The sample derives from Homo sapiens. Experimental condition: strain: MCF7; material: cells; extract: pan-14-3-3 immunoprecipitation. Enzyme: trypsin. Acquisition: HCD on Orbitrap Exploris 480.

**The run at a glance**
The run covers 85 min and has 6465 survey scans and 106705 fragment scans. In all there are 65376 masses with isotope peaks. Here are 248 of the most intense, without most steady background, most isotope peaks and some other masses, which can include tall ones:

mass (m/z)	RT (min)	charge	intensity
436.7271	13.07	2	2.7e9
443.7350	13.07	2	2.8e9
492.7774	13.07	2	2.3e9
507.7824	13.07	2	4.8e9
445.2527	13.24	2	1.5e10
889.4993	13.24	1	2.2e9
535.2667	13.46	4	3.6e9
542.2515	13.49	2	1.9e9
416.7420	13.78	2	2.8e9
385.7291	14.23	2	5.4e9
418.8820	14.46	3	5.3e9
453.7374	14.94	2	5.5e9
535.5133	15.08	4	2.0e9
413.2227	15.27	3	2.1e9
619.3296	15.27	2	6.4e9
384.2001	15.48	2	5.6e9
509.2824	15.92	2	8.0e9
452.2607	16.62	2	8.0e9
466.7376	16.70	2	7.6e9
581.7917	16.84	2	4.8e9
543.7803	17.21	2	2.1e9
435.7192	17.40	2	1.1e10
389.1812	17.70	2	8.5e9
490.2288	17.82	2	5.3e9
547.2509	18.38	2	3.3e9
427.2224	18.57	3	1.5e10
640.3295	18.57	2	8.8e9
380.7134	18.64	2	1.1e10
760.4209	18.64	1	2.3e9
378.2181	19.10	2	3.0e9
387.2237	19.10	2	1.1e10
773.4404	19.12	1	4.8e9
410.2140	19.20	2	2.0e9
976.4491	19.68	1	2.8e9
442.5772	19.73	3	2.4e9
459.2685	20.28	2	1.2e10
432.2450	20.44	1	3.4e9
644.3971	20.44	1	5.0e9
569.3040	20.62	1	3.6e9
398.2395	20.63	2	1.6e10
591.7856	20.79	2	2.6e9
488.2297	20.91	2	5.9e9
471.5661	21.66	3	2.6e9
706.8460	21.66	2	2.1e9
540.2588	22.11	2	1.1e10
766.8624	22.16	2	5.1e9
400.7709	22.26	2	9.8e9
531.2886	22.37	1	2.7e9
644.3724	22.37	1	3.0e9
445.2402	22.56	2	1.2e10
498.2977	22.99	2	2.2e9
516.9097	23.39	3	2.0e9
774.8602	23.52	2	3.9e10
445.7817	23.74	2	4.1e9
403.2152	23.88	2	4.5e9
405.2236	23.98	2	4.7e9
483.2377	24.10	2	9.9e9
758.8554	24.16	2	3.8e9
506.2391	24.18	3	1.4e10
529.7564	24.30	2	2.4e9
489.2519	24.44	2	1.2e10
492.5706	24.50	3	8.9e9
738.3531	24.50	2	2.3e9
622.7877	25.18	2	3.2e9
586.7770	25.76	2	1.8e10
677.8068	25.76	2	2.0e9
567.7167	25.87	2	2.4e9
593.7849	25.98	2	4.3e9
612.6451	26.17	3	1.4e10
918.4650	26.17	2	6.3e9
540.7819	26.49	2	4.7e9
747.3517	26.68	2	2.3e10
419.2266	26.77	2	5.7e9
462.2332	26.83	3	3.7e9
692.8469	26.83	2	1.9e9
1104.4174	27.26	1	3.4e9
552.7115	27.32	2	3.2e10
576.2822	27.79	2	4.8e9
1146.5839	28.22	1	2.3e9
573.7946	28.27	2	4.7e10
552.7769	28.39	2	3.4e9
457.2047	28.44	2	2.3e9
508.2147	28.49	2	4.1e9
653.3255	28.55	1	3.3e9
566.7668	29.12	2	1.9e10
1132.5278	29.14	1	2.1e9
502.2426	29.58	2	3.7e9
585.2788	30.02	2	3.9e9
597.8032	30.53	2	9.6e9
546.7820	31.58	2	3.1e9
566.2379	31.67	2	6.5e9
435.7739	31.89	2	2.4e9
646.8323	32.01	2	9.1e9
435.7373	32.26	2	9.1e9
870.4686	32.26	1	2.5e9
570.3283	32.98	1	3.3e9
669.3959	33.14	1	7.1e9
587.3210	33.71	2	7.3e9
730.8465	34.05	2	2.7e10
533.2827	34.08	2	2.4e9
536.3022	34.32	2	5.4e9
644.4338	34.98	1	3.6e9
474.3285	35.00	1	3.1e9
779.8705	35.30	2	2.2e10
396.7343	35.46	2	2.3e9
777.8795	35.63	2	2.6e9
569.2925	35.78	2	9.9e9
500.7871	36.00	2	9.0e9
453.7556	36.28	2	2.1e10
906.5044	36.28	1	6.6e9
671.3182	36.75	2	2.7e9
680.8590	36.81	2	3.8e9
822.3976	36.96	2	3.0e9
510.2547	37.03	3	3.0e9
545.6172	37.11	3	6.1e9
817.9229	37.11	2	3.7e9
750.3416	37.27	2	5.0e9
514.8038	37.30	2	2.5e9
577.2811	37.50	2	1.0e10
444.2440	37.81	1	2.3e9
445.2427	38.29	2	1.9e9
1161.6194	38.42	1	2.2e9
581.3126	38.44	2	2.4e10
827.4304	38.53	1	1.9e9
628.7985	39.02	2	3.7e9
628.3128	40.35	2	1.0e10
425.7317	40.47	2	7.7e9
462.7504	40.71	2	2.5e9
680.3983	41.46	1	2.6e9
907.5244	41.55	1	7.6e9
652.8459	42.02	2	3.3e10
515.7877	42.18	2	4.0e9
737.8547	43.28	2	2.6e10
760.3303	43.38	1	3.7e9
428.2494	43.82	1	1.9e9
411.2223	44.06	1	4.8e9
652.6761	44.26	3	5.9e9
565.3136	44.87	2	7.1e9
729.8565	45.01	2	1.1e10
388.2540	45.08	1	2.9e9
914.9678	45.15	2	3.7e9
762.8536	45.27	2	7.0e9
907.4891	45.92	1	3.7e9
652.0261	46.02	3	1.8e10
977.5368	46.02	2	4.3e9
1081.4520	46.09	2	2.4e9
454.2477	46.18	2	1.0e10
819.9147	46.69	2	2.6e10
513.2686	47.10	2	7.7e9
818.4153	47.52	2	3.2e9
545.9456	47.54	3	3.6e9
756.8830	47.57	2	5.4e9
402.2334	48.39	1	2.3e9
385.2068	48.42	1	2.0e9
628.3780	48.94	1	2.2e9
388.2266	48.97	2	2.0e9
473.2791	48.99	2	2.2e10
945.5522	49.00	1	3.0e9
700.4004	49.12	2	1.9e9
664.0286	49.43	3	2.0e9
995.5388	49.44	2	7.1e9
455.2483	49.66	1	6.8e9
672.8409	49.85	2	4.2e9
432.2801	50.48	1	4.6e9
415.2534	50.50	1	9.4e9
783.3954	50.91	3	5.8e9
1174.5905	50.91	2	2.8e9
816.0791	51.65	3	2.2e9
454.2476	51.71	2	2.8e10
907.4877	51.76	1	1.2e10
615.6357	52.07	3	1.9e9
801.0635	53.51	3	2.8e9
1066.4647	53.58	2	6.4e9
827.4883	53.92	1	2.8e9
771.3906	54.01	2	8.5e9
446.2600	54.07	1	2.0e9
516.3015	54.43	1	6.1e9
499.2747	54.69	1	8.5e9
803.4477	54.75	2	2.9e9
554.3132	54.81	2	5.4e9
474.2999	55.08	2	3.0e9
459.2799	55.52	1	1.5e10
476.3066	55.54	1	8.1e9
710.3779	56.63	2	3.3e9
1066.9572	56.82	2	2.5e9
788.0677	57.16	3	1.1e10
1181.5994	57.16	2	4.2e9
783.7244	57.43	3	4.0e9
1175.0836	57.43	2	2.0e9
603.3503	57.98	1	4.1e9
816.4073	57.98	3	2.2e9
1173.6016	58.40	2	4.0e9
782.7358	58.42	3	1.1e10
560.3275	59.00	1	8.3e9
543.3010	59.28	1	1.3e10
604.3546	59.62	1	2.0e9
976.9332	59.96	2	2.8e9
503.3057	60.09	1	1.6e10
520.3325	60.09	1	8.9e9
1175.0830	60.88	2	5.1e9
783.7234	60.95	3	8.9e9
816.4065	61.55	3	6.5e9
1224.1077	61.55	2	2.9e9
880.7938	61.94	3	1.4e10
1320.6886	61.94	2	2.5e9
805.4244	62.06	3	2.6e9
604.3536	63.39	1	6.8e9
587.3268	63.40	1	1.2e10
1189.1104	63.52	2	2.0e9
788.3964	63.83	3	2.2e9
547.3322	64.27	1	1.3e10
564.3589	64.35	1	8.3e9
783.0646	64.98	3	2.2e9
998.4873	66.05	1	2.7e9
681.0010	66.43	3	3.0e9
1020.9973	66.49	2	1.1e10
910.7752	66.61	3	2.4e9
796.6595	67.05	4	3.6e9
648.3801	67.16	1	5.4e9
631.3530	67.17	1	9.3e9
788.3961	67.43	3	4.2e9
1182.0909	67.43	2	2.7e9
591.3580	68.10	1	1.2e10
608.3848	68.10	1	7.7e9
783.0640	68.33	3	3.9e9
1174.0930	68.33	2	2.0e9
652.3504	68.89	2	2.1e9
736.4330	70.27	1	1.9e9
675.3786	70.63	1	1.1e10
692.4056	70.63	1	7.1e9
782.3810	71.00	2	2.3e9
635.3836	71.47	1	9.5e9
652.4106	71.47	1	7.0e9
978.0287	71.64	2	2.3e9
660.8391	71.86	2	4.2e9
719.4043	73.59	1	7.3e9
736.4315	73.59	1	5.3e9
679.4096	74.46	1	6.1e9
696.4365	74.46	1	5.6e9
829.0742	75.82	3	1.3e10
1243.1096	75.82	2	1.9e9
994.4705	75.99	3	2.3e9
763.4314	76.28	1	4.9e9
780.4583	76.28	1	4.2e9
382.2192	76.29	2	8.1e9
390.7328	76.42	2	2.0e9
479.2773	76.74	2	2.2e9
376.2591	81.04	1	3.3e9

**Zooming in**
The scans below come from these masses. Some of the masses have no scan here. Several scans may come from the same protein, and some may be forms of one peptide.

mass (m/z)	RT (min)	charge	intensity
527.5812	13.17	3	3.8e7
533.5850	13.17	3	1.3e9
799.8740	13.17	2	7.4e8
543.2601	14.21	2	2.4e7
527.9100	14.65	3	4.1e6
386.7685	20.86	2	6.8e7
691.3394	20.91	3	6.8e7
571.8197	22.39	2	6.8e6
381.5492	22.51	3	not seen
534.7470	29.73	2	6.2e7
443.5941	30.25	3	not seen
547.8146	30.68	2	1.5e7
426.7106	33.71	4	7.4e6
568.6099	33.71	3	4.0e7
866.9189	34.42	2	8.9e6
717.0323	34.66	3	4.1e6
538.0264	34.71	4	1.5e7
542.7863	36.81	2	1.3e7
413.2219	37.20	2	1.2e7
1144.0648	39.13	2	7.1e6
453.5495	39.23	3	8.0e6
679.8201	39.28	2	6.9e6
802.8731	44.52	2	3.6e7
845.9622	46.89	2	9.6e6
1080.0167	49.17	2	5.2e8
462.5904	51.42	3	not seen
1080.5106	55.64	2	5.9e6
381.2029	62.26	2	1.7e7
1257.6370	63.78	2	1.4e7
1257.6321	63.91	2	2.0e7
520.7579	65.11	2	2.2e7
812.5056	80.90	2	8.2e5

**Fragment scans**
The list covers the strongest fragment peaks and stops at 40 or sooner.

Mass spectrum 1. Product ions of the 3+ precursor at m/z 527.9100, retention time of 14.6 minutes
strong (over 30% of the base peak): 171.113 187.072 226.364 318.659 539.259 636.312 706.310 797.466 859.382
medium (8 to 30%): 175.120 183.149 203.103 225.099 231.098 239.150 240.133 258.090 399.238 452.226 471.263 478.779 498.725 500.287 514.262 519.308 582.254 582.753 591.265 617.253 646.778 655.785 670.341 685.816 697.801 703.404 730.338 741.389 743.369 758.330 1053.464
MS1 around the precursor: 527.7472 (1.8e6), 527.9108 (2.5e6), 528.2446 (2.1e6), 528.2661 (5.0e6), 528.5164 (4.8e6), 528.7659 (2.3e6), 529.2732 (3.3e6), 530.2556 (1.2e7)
Best candidate: AVTEQGHELSN(-nh3)EER (likely, 70%)
From: 14-3-3 protein beta/alpha (YWHAB, P31946), if the peptide is right
Fragment ions:
  171.11 b2+
  175.12 y1+
  203.10 int. TE-CO
  231.10 int. TE
  498.73 y8++
  582.25 y10-H2O++
  582.75 y10-NH3++
  591.27 y10++
  617.25 y5+
  646.78 y11-H2O++
  655.79 y11++
  697.80 y12-NH3++
  706.31 y12++
  730.34 y6+
  859.38 y7+
  1053.46 y9+

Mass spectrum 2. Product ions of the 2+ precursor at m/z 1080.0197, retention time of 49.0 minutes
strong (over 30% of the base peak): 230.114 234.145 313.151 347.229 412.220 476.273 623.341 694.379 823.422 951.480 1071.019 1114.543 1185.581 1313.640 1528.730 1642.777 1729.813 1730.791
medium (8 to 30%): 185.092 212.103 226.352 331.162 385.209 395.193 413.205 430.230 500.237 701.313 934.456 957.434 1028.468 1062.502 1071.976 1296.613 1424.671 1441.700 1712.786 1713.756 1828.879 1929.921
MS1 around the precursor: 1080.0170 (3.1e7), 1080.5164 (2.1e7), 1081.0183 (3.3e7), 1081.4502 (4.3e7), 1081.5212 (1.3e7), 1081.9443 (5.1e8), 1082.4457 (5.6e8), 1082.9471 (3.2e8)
Best candidate: QTTVSNSQQAYQEAFEISK (near certain, 99%)
From: 14-3-3 protein beta/alpha (YWHAB, P31946)
Fragment ions:
  212.10 b2-H2O+
  230.11 b2+
  234.15 y2+
  313.15 b3-H2O+
  331.16 b3+
  347.23 y3+
  412.22 b4-H2O+
  413.21 b4-NH3+
  430.23 b4+
  476.27 y4+
  500.24 b5-NH3+
  623.34 y5+
  694.38 y6+
  701.31 b7-NH3+
  823.42 y7+
  934.46 y8-NH3+
  951.48 y8+
  957.43 b9-NH3+
  1028.47 b10-NH3+
  1071.02 prec-H2O++
  1114.54 y9+
  1185.58 y10+
  1296.61 y11-NH3+
  1313.64 y11+
  1424.67 y12-NH3+
  1441.70 y12+
  1528.73 y13+
  1642.78 y14+
  1712.79 y15-NH3+
  1729.81 y15+
  1828.88 y16+
  1929.92 y17+

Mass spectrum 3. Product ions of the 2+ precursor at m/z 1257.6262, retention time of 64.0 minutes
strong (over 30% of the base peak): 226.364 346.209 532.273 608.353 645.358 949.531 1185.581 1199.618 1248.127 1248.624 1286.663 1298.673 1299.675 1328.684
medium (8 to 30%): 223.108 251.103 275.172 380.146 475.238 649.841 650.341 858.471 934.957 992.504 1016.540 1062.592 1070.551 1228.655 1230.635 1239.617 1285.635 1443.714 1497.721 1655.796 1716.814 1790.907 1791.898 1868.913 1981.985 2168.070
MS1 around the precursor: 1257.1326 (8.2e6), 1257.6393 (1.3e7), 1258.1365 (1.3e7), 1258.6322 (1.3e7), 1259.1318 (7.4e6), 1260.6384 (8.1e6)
Best candidate: IISDLQQSC(cam)EYDIPMLPHVQK (toss-up, 60%)
From: Ras-specific guanine nucleotide-releasing factor RalGPS2 (RALGPS2, Q86X27), if the peptide is right
Fragment ions:
  275.17 y2+
  608.35 y5+
  949.53 y8+
  1248.62 prec-H2O++
  1716.81 y14+

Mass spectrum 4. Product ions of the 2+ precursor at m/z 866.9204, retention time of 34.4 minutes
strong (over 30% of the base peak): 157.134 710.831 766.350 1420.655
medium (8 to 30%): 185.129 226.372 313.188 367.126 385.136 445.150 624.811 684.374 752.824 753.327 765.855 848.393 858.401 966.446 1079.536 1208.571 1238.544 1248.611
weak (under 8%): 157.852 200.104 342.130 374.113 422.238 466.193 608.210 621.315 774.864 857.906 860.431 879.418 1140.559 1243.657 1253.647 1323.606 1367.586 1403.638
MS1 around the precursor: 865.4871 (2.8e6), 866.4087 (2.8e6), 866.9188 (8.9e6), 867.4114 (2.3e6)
Best candidate: AIQPDELSSC(cam)GWNKK (near certain, 99%)
From: Ras-specific guanine nucleotide-releasing factor RalGPS2 (RALGPS2, Q86X27)
Fragment ions:
  157.13 a2+
  185.13 b2+
  313.19 b3+
  342.13 int. PDE
  710.83 y12++
  765.86 y13-H2O++
  766.35 y13-NH3++
  774.86 y13++
  857.91 prec-H2O++
  858.40 prec-NH3++
  879.42 y7+
  966.45 y8+
  1079.54 y9+
  1208.57 y10+
  1323.61 y11+
  1403.64 y12-NH3+
  1420.66 y12+

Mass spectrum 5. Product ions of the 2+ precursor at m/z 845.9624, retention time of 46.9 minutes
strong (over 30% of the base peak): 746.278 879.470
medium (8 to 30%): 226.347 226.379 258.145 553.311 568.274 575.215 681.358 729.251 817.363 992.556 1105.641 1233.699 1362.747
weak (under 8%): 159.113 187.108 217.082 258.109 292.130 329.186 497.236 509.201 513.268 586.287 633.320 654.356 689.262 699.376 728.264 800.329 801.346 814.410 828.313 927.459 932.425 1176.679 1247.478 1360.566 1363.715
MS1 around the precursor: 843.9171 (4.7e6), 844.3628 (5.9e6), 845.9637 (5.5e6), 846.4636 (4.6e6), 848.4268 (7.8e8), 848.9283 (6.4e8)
Best candidate: SVAAEGALLPQTPPSPR (near certain, 99%)
From: Ras-specific guanine nucleotide-releasing factor RalGPS2 (RALGPS2, Q86X27)
Fragment ions:
  159.11 a2+
  187.11 b2+
  258.11 int. AEG
  258.15 b3+
  329.19 b4+
  497.24 b6-H2O+
  553.31 y5+
  568.27 b7-H2O+
  586.29 b7+
  654.36 y6+
  681.36 b8-H2O+
  699.38 b8+
  879.47 y8+
  992.56 y9+
  1105.64 y10+
  1176.68 y11+
  1233.70 y12+
  1362.75 y13+

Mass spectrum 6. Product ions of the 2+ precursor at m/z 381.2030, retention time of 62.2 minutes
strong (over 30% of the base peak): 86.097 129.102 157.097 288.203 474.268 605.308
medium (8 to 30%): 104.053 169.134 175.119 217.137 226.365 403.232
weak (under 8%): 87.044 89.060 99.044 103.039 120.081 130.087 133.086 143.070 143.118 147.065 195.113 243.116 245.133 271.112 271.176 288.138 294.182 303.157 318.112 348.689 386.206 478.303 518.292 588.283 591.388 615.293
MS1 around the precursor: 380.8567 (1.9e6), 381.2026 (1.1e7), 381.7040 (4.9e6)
Best candidate: GVMGLER (toss-up, 50%)
From: Ciliated left-right organizer ZP-N domains-containing protein (CIROZ, Q8N9H9), if the peptide is right
Fragment ions:
  86.10 imm. L/I
  104.05 imm. M
  129.10 a2+
  157.10 b2+
  175.12 y1+
  288.14 b3+
  303.16 y5++
  474.27 y4+
  588.28 y5-NH3+
  605.31 y5+

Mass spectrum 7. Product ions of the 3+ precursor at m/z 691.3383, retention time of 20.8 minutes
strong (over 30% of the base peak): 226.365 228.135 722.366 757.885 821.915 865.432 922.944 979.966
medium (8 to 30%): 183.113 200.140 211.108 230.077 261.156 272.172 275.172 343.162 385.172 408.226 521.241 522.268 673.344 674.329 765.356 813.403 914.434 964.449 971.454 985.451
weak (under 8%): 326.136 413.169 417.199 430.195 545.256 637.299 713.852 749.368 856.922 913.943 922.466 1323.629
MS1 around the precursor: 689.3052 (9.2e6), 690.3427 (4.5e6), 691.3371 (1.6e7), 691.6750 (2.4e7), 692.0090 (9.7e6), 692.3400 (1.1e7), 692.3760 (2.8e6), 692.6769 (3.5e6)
Best candidate: no confident match

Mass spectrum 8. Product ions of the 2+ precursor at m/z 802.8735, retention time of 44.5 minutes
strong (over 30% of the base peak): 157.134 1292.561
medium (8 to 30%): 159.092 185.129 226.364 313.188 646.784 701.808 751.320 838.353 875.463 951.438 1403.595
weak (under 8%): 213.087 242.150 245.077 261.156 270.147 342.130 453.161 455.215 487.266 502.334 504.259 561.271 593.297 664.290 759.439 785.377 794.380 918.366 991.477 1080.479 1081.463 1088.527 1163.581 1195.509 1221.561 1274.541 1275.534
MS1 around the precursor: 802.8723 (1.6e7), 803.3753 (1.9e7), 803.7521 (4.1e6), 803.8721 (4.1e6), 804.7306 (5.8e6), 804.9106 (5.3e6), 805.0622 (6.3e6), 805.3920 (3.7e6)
Against scan 4, this peptide measures about 128.09 Da lighter. The peaks in common include that scan's b2+ and b3+. Shifted by that mass: scan 4's y7+ to 751.32 (y6+ here), y8+ to 838.35 (y7+ here), y9+ to 951.44 (y8+ here), y10+ to 1080.48 (y9+ here), y11+ to 1195.51 (y10+ here).
Best candidate: AIQPDELSSC(cam)GWNK (near certain, 99%)
From: Ras-specific guanine nucleotide-releasing factor RalGPS2 (RALGPS2, Q86X27)
Fragment ions:
  157.13 a2+
  159.09 imm. W
  185.13 b2+
  213.09 int. PD
  242.15 int. IQ
  245.08 int. DE
  261.16 y2+
  313.19 b3+
  342.13 int. PDE
  455.22 int. PDEL
  504.26 y4+
  646.78 y11++
  664.29 y5+
  701.81 y12-H2O++
  751.32 y6+
  838.35 y7+
  951.44 y8+
  1080.48 y9+
  1195.51 y10+
  1274.54 y11-H2O+
  1275.53 y11-NH3+
  1292.56 y11+
  1403.60 y12-NH3+

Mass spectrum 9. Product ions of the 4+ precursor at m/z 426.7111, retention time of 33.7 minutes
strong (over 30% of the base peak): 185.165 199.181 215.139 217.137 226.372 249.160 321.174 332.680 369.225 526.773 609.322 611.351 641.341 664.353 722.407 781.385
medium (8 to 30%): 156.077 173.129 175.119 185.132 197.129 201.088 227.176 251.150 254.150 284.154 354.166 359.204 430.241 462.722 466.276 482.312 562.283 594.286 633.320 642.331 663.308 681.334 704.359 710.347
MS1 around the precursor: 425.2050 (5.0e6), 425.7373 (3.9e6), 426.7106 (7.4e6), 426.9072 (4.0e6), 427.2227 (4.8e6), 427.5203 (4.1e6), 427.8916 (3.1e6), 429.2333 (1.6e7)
Best candidate: HLLDDSVMEPHAPSR (near certain, 99%)
From: Ras-specific guanine nucleotide-releasing factor RalGPS2 (RALGPS2, Q86X27)
Fragment ions:
  175.12 y1+
  251.15 b2+
  284.15 y5++
  332.68 y6++
  359.20 y3+
  430.24 y4+
  462.72 y8++
  594.29 b5+
  663.31 b6-H2O+
  664.35 y6+

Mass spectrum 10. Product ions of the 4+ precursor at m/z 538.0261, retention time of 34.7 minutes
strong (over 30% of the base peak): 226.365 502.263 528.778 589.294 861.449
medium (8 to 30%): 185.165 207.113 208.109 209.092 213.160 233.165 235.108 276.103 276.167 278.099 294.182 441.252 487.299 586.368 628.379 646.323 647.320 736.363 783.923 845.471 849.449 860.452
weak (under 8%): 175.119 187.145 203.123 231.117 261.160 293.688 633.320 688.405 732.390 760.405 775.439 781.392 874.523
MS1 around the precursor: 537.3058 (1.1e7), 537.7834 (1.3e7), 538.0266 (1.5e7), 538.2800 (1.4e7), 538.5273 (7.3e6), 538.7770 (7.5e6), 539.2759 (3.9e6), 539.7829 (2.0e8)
Best candidate: GGFSSFSQATHSAAGAVVSKPR (toss-up, 60%)
From: Transmembrane and coiled-coil domains protein 1 (TMCC1, O94876), if the peptide is right
Fragment ions:
  175.12 y1+
  293.69 y5++
  487.30 y4+
  586.37 y5+
  783.92 y16++

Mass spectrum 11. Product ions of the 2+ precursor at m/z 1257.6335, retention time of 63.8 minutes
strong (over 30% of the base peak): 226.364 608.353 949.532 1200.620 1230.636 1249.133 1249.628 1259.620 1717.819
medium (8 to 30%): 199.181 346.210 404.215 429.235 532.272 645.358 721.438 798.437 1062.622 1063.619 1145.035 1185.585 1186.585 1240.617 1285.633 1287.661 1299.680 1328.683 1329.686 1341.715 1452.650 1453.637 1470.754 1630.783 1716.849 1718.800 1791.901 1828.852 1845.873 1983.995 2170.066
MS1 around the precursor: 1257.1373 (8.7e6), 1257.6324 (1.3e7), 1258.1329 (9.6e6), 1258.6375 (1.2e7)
Best candidate: IISDLQQSC(cam)EYDIPMLPHVQK (very likely, 90%)
From: Ras-specific guanine nucleotide-releasing factor RalGPS2 (RALGPS2, Q86X27)
Fragment ions:
  199.18 a2+
  429.24 b4+
  608.35 y5+
  721.44 y6+
  798.44 b7+
  949.53 y8+
  1062.62 y9+
  1063.62 y9+ isotope

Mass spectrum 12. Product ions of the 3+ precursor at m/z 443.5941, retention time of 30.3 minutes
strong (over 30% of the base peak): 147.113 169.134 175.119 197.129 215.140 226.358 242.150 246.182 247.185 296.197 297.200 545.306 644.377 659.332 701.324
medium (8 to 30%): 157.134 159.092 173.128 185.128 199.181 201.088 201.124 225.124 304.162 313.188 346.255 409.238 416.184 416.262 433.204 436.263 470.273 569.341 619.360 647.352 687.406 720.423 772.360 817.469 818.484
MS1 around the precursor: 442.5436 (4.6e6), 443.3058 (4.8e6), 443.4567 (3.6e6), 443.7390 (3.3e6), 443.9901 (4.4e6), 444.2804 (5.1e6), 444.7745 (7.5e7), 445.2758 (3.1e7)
Best candidate: IRAEVLSHYIK (very likely, 90%)
From: Ras-specific guanine nucleotide-releasing factor RalGPS2 (RALGPS2, Q86X27)
Fragment ions:
  147.11 y1+
  470.27 b4+
  569.34 b5+
  647.35 y5+

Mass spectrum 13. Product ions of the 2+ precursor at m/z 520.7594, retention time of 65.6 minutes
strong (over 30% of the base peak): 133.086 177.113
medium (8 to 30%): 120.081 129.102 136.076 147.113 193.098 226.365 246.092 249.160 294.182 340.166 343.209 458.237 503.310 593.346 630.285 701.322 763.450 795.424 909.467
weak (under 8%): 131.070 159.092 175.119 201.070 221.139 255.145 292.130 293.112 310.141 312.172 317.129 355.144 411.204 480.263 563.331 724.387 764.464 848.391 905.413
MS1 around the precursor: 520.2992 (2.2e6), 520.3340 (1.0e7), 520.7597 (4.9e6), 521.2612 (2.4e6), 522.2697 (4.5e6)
Best candidate: MNAMLWFK (near certain, 99%)
From: Ras-specific guanine nucleotide-releasing factor RalGPS2 (RALGPS2, Q86X27)
Fragment ions:
  120.08 imm. F
  129.10 y1-H2O+
  147.11 y1+
  159.09 imm. W
  246.09 b2+
  294.18 y2+
  317.13 b3+
  480.26 y3+
  593.35 y4+
  724.39 y5+
  795.42 y6+
  909.47 y7+

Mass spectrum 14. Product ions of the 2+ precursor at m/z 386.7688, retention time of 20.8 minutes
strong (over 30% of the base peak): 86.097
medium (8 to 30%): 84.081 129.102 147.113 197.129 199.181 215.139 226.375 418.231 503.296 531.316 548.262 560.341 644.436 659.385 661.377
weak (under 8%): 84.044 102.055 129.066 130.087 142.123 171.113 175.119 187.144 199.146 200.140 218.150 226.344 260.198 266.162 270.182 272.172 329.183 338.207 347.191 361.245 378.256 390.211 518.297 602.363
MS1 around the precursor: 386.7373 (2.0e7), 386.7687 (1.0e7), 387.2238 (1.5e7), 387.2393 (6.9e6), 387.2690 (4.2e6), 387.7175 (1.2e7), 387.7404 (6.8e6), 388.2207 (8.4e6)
Best candidate: GLKTILK (long shot, 20%) or VAIKTLK (long shot, 10%)
Another sequence also explains some of the peaks.
Fragment ions under the best match:
  84.08 imm. K-NH3
  86.10 imm. L/I
  129.10 y1-H2O+
  130.09 y1-NH3+
  147.11 y1+
  171.11 b2+
  260.20 y2+
  378.26 prec-NH3++

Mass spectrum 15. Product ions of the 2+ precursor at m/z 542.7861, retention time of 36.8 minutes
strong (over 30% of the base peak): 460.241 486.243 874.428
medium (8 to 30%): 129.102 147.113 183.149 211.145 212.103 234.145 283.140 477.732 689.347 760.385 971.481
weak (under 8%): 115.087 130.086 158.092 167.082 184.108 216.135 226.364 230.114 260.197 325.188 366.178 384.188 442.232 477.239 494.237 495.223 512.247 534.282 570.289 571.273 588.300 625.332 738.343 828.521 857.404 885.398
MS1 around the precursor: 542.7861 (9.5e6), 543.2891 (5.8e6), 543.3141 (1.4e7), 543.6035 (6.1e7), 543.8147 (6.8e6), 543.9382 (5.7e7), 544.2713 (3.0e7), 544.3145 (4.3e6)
Best candidate: IPNATQPESK (near certain, 99%)
From: 14-3-3 protein beta/alpha (YWHAB, P31946)
Fragment ions:
  129.10 y1-H2O+
  130.09 y1-NH3+
  147.11 y1+
  183.15 a2+
  184.11 int. PN-CO
  211.15 b2+
  212.10 int. PN
  216.14 y2-H2O+
  230.11 int. TQ
  234.15 y2+
  283.14 int. PNA
  325.19 b3+
  384.19 int. PNAT
  442.23 y4-H2O+
  460.24 y4+
  477.24 y9-H2O++
  477.73 y9-NH3++
  486.24 y9++
  512.25 int. PNATQ
  570.29 y5-H2O+
  571.27 y5-NH3+
  588.30 y5+
  625.33 b6+
  689.35 y6+
  760.39 y7+
  857.40 y8-NH3+
  874.43 y8+
  971.48 y9+

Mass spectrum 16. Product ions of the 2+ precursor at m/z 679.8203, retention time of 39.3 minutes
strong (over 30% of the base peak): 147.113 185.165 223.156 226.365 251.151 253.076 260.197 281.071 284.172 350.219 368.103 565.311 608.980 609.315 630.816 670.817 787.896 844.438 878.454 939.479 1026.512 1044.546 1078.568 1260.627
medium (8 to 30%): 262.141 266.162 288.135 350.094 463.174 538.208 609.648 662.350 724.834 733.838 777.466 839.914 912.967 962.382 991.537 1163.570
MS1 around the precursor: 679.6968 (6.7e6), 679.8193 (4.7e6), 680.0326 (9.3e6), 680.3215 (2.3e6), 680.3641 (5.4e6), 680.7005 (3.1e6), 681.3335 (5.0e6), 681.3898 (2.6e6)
Best candidate: C(pyrocam)HSLGYNFIHK (likely, 75%)
From: Ras-specific guanine nucleotide-releasing factor RalGPS2 (RALGPS2, Q86X27), if the peptide is right
Fragment ions:
  147.11 y1+
  253.08 a2+
  266.16 y2-H2O+
  281.07 b2+
  284.17 y2+
  350.09 b3-H2O+
  368.10 b3+
  463.17 b4-H2O+
  538.21 b5+
  670.82 prec-H2O++
  878.45 y7+
  962.38 b8+
  991.54 y8+
  1078.57 y9+

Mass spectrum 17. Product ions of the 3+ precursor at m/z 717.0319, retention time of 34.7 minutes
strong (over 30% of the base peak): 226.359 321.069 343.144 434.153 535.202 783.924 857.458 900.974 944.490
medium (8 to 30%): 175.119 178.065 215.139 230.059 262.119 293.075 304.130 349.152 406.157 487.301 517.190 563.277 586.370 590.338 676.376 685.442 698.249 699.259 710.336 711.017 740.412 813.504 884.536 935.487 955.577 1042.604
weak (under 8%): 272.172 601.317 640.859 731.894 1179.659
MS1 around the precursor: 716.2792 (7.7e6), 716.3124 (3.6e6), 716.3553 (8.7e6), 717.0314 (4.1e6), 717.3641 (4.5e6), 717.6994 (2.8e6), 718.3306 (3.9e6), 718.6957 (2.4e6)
Best candidate: GGFSSFSQATHSAAGAVVSKPR (near certain, 99%)
From: Transmembrane and coiled-coil domains protein 1 (TMCC1, O94876)
Fragment ions:
  175.12 y1+
  262.12 b3+
  272.17 y2+
  349.15 b4+
  487.30 y4+
  586.37 y5+
  590.34 y12++
  640.86 y13++
  676.38 y14++
  685.44 y6+
  731.89 y15-NH3++
  740.41 y15++
  783.92 y16++
  813.50 y8+
  857.46 y17++
  884.54 y9+
  900.97 y18++
  935.49 y19-H2O++
  944.49 y19++
  955.58 y10+
  1042.60 y11+
  1179.66 y12+

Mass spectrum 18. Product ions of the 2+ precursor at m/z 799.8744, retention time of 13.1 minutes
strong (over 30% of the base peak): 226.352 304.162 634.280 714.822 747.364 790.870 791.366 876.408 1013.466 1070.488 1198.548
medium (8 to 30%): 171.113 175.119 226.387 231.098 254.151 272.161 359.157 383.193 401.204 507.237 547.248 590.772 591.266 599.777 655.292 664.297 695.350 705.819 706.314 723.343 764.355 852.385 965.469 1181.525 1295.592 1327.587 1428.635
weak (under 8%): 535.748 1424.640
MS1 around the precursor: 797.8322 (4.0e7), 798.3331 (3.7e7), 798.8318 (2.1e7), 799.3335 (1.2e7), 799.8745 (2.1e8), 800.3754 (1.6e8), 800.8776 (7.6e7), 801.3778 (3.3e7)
Best candidate: AVTEQGHELSNEER (near certain, 99%)
From: 14-3-3 protein beta/alpha (YWHAB, P31946)
Fragment ions:
  171.11 b2+
  175.12 y1+
  231.10 int. TE
  254.15 b3-H2O+
  272.16 b3+
  304.16 y2+
  359.16 int. TEQ
  383.19 b4-H2O+
  401.20 b4+
  507.24 y8++
  535.75 y9++
  547.25 y4+
  590.77 y10-H2O++
  591.27 y10-NH3++
  599.78 y10++
  634.28 y5+
  655.29 y11-H2O++
  664.30 y11++
  695.35 a7+
  705.82 y12-H2O++
  706.31 b7-NH3+
  714.82 y12++
  723.34 b7+
  747.36 y6+
  764.36 y13++
  790.87 prec-H2O++
  791.37 prec-NH3++
  852.39 b8+
  876.41 y7+
  965.47 b9+
  1013.47 y8+
  1070.49 y9+
  1181.53 y10-NH3+
  1198.55 y10+
  1295.59 b12+
  1327.59 y11+
  1424.64 b13+
  1428.64 y12+

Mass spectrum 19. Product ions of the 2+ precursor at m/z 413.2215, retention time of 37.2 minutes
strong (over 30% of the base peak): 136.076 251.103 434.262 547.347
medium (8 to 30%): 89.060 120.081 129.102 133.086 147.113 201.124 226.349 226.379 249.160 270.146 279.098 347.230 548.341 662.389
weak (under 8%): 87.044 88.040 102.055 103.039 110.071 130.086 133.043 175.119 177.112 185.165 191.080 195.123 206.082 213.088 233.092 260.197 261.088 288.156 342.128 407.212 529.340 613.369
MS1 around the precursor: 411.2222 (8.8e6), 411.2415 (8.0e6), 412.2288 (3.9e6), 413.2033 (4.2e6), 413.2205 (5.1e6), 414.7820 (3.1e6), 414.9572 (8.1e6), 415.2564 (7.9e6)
Best candidate: DYISSLK (near certain, 98%)
From: Ras-specific guanine nucleotide-releasing factor RalGPS2 (RALGPS2, Q86X27) (or a close relative)
Fragment ions:
  88.04 a1+
  129.10 y1-H2O+
  130.09 y1-NH3+
  136.08 imm. Y
  147.11 y1+
  201.12 int. IS
  251.10 a2+
  260.20 y2+
  261.09 b2-H2O+
  270.15 int. ISS-H2O
  279.10 b2+
  288.16 int. ISS
  347.23 y3+
  434.26 y4+
  529.34 y5-H2O+
  547.35 y5+

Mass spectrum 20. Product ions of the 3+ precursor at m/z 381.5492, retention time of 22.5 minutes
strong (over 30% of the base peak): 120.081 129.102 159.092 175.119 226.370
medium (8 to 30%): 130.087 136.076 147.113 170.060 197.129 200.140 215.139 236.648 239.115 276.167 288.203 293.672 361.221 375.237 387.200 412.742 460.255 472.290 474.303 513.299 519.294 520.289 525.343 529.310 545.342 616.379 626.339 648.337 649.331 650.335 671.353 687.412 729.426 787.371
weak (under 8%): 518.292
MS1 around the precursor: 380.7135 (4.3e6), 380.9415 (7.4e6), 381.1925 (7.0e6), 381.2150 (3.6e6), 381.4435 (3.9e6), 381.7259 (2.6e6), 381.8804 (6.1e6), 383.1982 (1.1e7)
Best candidate: LYHSLGPVTR (near certain, 99%)
From: Ras-specific guanine nucleotide-releasing factor RalGPS2 (RALGPS2, Q86X27)
Fragment ions:
  136.08 imm. Y
  175.12 y1+
  236.65 y4++
  276.17 y2+
  375.24 y3+
  472.29 y4+
  529.31 y5+
  671.35 b6+
  729.43 y7+

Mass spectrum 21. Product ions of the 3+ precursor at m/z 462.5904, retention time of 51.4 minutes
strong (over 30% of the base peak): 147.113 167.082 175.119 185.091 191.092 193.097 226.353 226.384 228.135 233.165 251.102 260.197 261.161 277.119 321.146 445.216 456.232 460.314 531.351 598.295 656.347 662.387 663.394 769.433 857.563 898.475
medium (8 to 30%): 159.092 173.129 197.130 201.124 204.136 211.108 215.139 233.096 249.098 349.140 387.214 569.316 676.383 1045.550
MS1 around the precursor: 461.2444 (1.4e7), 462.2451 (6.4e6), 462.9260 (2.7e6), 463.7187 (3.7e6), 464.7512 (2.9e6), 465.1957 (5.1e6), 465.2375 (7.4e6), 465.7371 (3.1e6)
Best candidate: VQLFEISLSHGR (near certain, 99%)
From: Arrestin domain-containing protein 1 (ARRDC1, Q8N5I2)
Fragment ions:
  175.12 y1+
  211.11 b2-NH3+
  228.14 b2+
  456.23 y4+
  569.32 y5+
  656.35 y6+
  769.43 y7+
  898.48 y8+
  1045.55 y9+

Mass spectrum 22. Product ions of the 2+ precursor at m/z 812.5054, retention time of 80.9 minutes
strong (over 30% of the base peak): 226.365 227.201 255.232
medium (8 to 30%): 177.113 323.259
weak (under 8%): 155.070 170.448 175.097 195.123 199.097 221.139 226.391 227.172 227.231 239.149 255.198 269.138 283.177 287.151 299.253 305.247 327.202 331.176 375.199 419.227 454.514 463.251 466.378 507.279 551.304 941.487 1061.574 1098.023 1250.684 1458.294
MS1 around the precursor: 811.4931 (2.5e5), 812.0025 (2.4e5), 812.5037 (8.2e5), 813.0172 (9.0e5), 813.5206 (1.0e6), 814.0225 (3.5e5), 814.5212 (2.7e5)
Best candidate: unidentified

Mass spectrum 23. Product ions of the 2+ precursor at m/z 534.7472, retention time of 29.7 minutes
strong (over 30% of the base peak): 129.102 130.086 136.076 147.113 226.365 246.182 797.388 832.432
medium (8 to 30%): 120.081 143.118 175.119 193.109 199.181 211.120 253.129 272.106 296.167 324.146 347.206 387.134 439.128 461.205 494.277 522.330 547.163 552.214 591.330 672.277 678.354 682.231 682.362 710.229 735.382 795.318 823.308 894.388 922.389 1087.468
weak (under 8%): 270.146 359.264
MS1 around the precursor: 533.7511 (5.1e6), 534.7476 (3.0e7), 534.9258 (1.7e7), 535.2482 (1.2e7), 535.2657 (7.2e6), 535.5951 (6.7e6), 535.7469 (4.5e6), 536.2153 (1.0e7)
Best candidate: C(pyrocam)KDC(cam)YLVK (likely, 75%)
From: Large ribosomal subunit protein bL36m (MRPL36, Q9P0J6), if the peptide is right
Fragment ions:
  129.10 y1-H2O+
  130.09 y1-NH3+
  136.08 imm. Y
  147.11 y1+
  246.18 y2+
  272.11 b2+
  359.26 y3+
  387.13 b3+
  439.13 int. DC(cam)Y
  522.33 y4+
  547.16 b4+
  552.21 int. DC(cam)YL
  682.23 a5+
  682.36 y5+
  710.23 b5+
  795.32 a6+
  797.39 y6+
  823.31 b6+
  894.39 a7+
  922.39 b7+

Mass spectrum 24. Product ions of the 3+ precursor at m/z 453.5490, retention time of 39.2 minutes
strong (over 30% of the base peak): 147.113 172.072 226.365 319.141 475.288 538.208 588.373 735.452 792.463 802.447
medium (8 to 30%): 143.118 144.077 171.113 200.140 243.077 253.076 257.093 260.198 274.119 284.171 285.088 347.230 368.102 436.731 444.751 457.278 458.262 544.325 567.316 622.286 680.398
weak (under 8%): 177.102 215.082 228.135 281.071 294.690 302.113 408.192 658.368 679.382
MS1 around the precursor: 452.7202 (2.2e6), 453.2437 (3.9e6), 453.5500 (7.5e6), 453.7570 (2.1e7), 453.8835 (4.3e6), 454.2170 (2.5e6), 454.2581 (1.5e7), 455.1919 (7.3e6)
Best candidate: C(pyrocam)HSLGYNFIHK (likely, 75%)
From: Ras-specific guanine nucleotide-releasing factor RalGPS2 (RALGPS2, Q86X27), if the peptide is right
Fragment ions:
  147.11 y1+
  253.08 a2+
  281.07 b2+
  284.17 y2+
  368.10 b3+
  538.21 b5+
  544.33 y4+
  658.37 y5+

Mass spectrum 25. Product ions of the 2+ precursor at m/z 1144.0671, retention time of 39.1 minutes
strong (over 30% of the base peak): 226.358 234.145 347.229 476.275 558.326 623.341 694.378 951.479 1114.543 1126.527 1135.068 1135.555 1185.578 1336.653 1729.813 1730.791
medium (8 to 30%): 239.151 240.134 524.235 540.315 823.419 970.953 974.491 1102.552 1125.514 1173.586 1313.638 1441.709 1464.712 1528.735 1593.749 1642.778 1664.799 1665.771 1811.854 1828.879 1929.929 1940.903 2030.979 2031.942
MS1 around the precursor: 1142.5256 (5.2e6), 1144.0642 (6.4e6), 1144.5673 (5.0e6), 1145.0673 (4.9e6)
Relative to scan 2, the neutral mass is about 128.09 Da heavier. Shared peaks include scan 2's y10+, y11+, y12+, y13+, y14+, y15+, y16+ and y17+. Moved by the same mass: scan 2's b4+ to 558.33 (b5+ here).
Best candidate: KQTTVSNSQQAYQEAFEISK (near certain, 99%)
From: 14-3-3 protein beta/alpha (YWHAB, P31946)
Fragment ions:
  234.15 y2+
  239.15 b2-H2O+
  240.13 b2-NH3+
  347.23 y3+
  476.28 y4+
  540.32 b5-H2O+
  558.33 b5+
  623.34 y5+
  694.38 y6+
  823.42 y7+
  951.48 y8+
  970.95 b17++
  974.49 b9+
  1102.55 b10+
  1114.54 y9+
  1135.07 prec-H2O++
  1135.56 prec-NH3++
  1173.59 b11+
  1185.58 y10+
  1313.64 y11+
  1336.65 b12+
  1441.71 y12+
  1464.71 b13+
  1528.74 y13+
  1593.75 b14+
  1642.78 y14+
  1664.80 b15+
  1729.81 y15+
  1811.85 b16+
  1828.88 y16+
  1929.93 y17+
  1940.90 b17+
  2030.98 y18+

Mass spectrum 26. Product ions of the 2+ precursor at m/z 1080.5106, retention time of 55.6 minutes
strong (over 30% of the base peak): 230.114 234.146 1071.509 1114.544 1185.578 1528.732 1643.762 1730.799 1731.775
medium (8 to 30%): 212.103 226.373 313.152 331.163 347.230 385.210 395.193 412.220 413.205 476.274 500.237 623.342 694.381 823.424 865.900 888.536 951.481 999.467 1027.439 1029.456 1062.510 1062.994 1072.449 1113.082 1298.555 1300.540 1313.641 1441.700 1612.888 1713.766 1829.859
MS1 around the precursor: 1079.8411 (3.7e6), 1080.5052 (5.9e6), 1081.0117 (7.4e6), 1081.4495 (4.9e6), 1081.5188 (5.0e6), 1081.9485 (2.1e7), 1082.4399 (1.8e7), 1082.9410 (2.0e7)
Relative to scan 2, the neutral mass is about 0.98 Da heavier. Recurring here: scan 2's y6+, y7+, y8+, y9+, y10+, y11+, y12+ and y13+. Moved by the same mass: scan 2's y14+ to 1643.76, y15+ to 1730.80, y16+ to 1829.86.
Best candidate: QTTVSN(deam)SQQAYQEAFEISK (near certain, 99%)
From: 14-3-3 protein beta/alpha (YWHAB, P31946)
Fragment ions:
  212.10 b2-H2O+
  230.11 b2+
  234.15 y2+
  313.15 b3-H2O+
  331.16 b3+
  347.23 y3+
  412.22 b4-H2O+
  413.21 b4-NH3+
  476.27 y4+
  500.24 b5-NH3+
  623.34 y5+
  694.38 y6+
  823.42 y7+
  865.90 y15++
  951.48 y8+
  1029.46 b10-NH3+
  1071.51 prec-H2O++
  1114.54 y9+
  1185.58 y10+
  1313.64 y11+
  1441.70 y12+
  1528.73 y13+
  1643.76 y14+
  1713.77 y15-NH3+
  1730.80 y15+
  1829.86 y16+

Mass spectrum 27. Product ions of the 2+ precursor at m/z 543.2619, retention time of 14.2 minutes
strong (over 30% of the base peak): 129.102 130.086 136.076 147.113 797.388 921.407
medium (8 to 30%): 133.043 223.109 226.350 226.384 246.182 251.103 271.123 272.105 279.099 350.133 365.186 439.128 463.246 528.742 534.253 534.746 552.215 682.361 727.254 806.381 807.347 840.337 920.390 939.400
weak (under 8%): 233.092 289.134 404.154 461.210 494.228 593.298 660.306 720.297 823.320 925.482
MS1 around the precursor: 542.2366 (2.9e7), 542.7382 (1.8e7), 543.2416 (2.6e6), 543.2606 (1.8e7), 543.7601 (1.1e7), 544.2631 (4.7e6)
Best candidate: C(cam)KDC(cam)YLVK (near certain, 99%)
From: Large ribosomal subunit protein bL36m (MRPL36, Q9P0J6)
Fragment ions:
  129.10 y1-H2O+
  130.09 y1-NH3+
  133.04 a1+
  136.08 imm. Y
  147.11 y1+
  246.18 y2+
  271.12 b2-H2O+
  272.11 b2-NH3+
  289.13 b2+
  439.13 int. DC(cam)Y
  463.25 y7++
  534.25 prec-H2O++
  534.75 prec-NH3++
  552.22 int. DC(cam)YL
  682.36 y5+
  727.25 b5+
  797.39 y6+
  823.32 b6-NH3+
  840.34 b6+
  921.41 b7-H2O+
  925.48 y7+
  939.40 b7+

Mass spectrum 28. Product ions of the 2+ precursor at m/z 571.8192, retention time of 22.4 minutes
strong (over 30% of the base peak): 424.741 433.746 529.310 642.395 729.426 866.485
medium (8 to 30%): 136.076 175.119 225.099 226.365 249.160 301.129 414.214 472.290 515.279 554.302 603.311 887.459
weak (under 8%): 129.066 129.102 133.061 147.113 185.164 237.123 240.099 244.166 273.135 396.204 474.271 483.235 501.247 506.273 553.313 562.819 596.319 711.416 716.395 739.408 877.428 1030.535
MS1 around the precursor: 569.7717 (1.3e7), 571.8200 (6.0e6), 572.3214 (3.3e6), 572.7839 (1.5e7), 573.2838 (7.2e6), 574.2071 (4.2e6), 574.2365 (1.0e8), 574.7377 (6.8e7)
The same neutral mass as scan 20, in a different charge state and at about the same time. Shared peaks include that scan's y1+, y4+, y5+ and y7+.
Best candidate: LYHSLGPVTR (near certain, 99%)
From: Ras-specific guanine nucleotide-releasing factor RalGPS2 (RALGPS2, Q86X27)
Fragment ions:
  136.08 imm. Y
  175.12 y1+
  225.10 int. HS
  249.16 a2+
  273.14 int. YH-CO
  301.13 int. YH
  396.20 b3-H2O+
  414.21 b3+
  424.74 y8-H2O++
  433.75 y8++
  472.29 y4+
  483.24 b4-H2O+
  501.25 b4+
  506.27 y9-H2O++
  515.28 y9++
  529.31 y5+
  562.82 prec-H2O++
  596.32 b5-H2O+
  642.40 y6+
  711.42 y7-H2O+
  729.43 y7+
  866.49 y8+

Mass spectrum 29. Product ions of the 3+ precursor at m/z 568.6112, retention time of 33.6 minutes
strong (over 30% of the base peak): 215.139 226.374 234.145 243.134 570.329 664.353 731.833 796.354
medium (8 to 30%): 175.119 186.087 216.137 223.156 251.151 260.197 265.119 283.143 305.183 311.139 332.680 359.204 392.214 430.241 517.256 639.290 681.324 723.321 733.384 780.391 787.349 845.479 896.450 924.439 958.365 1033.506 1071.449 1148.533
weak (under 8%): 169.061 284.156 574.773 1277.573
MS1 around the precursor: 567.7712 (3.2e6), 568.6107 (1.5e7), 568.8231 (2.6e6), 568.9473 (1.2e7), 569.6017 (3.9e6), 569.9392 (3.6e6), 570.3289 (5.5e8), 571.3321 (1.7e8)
Same neutral mass as scan 9, at another charge and at about the same time. Shared peaks include that scan's b2+, y1+, y3+, y4+, y5++, y6+ and y6++.
Best candidate: HLLDDSVMEPHAPSR (near certain, 99%)
From: Ras-specific guanine nucleotide-releasing factor RalGPS2 (RALGPS2, Q86X27)
Fragment ions:
  175.12 y1+
  223.16 a2+
  251.15 b2+
  284.16 y5++
  332.68 y6++
  359.20 y3+
  430.24 y4+
  664.35 y6+
  681.32 b6+
  780.39 b7+
  924.44 y8+

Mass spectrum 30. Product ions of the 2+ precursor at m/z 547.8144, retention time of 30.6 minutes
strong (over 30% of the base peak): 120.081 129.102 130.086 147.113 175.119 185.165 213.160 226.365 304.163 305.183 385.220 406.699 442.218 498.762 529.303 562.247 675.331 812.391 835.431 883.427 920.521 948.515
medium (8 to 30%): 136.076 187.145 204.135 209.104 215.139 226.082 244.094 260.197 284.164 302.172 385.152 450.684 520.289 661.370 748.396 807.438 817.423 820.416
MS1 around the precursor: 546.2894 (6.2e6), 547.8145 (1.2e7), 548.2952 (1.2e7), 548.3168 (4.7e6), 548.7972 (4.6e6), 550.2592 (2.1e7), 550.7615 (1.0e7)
Best candidate: LRDYISSLK (near certain, 99%)
From: Ras-specific guanine nucleotide-releasing factor RalGPS2 (RALGPS2, Q86X27)
Fragment ions:
  129.10 y1-H2O+
  130.09 y1-NH3+
  136.08 imm. Y
  147.11 y1+
  260.20 y2+
  385.22 b3+
  661.37 b5+
  748.40 b6+
  807.44 a7+
  817.42 b7-H2O+
  835.43 b7+
  920.52 a8+
  948.52 b8+

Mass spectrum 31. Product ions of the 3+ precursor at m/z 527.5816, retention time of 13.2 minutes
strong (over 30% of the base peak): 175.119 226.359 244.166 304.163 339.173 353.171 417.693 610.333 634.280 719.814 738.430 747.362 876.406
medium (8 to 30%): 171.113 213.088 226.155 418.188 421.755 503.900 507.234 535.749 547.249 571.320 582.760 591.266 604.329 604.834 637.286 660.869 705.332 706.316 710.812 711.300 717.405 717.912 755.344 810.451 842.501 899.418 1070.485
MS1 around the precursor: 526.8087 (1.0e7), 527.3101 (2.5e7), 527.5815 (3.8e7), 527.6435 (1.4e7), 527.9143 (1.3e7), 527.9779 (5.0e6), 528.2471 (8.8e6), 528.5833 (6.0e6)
Best candidate: AVT(-h2o)EQGHELSNEER (toss-up, 50%) or AVTE(-h2o)QGHELSNEER (toss-up, 40%)
The fragments leave the site open.
From: 14-3-3 protein beta/alpha (YWHAB, P31946)
Fragment ions under the best match:
  171.11 b2+
  175.12 y1+
  213.09 int. T(-h2o)E
  226.16 a3+
  304.16 y2+
  353.17 b7++
  417.69 b8++
  503.90 y13+++
  507.23 y8++
  535.75 y9++
  547.25 y4+
  591.27 y10-NH3++
  634.28 y5+
  705.33 b7+
  747.36 y6+
  755.34 y13++
  876.41 y7+
  1070.49 y9+

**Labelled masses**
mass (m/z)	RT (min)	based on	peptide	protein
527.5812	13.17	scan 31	AVT(-h2o)EQGHELSNEER (site uncertain)	YWHAB
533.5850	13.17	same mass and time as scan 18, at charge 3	AVTEQGHELSNEER	YWHAB
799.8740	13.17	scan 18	AVTEQGHELSNEER	YWHAB
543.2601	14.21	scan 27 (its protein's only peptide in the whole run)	C(cam)KDC(cam)YLVK	MRPL36 (rests on one peptide)
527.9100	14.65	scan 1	AVTEQGHELSN(-nh3)EER (uncertain)	YWHAB, if the peptide is right
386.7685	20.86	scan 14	GLKTILK (only a guess)	-
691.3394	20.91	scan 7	unlabelled	-
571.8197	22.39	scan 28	LYHSLGPVTR	RALGPS2
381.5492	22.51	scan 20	LYHSLGPVTR	RALGPS2
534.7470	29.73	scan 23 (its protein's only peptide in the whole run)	C(pyrocam)KDC(cam)YLVK (uncertain)	MRPL36, if the peptide is right (rests on one peptide)
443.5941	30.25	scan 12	IRAEVLSHYIK	RALGPS2
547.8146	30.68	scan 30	LRDYISSLK	RALGPS2
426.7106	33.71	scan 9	HLLDDSVMEPHAPSR	RALGPS2
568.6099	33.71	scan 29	HLLDDSVMEPHAPSR	RALGPS2
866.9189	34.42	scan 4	AIQPDELSSC(cam)GWNKK	RALGPS2
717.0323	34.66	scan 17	GGFSSFSQATHSAAGAVVSKPR	TMCC1
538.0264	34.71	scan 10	GGFSSFSQATHSAAGAVVSKPR (uncertain)	TMCC1, if the peptide is right
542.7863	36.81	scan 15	IPNATQPESK	YWHAB
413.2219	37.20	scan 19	DYISSLK	RALGPS2 (or a close relative)
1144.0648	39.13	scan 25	KQTTVSNSQQAYQEAFEISK	YWHAB
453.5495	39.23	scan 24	C(pyrocam)HSLGYNFIHK (uncertain)	RALGPS2, if the peptide is right
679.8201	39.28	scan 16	C(pyrocam)HSLGYNFIHK (uncertain)	RALGPS2, if the peptide is right
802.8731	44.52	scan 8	AIQPDELSSC(cam)GWNK	RALGPS2
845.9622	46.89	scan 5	SVAAEGALLPQTPPSPR	RALGPS2
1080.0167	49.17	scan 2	QTTVSNSQQAYQEAFEISK	YWHAB
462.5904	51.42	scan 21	VQLFEISLSHGR	ARRDC1
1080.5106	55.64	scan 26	QTTVSN(deam)SQQAYQEAFEISK	YWHAB
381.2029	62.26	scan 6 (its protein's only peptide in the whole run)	GVMGLER (uncertain)	CIROZ, if the peptide is right (rests on one peptide)
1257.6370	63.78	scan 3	IISDLQQSC(cam)EYDIPMLPHVQK (uncertain)	RALGPS2, if the peptide is right
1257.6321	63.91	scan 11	IISDLQQSC(cam)EYDIPMLPHVQK	RALGPS2
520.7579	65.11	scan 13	MNAMLWFK	RALGPS2
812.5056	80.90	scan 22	unlabelled	-

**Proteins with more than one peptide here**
- Scans 2, 15, 18, 25, 26 and 31: 4 peptides of 14-3-3 protein beta/alpha (YWHAB, P31946). These scans cover residues 30-43, 108-117 and 140-159 of its 246 residues. Scan 1 may belong here too.
- Scans 4, 5, 8, 9, 11, 12, 13, 19, 20, 28, 29 and 30: 10 peptides of Ras-specific guanine nucleotide-releasing factor RalGPS2 (RALGPS2, Q86X27). These scans cover residues 67-81, 116-126, 186-194, 238-258, 315-331, 369-383, 419-428 and 555-562 of its 583 residues. 1 of the peptides could also come from a close relative. Scans 3, 16 and 24 may belong here too.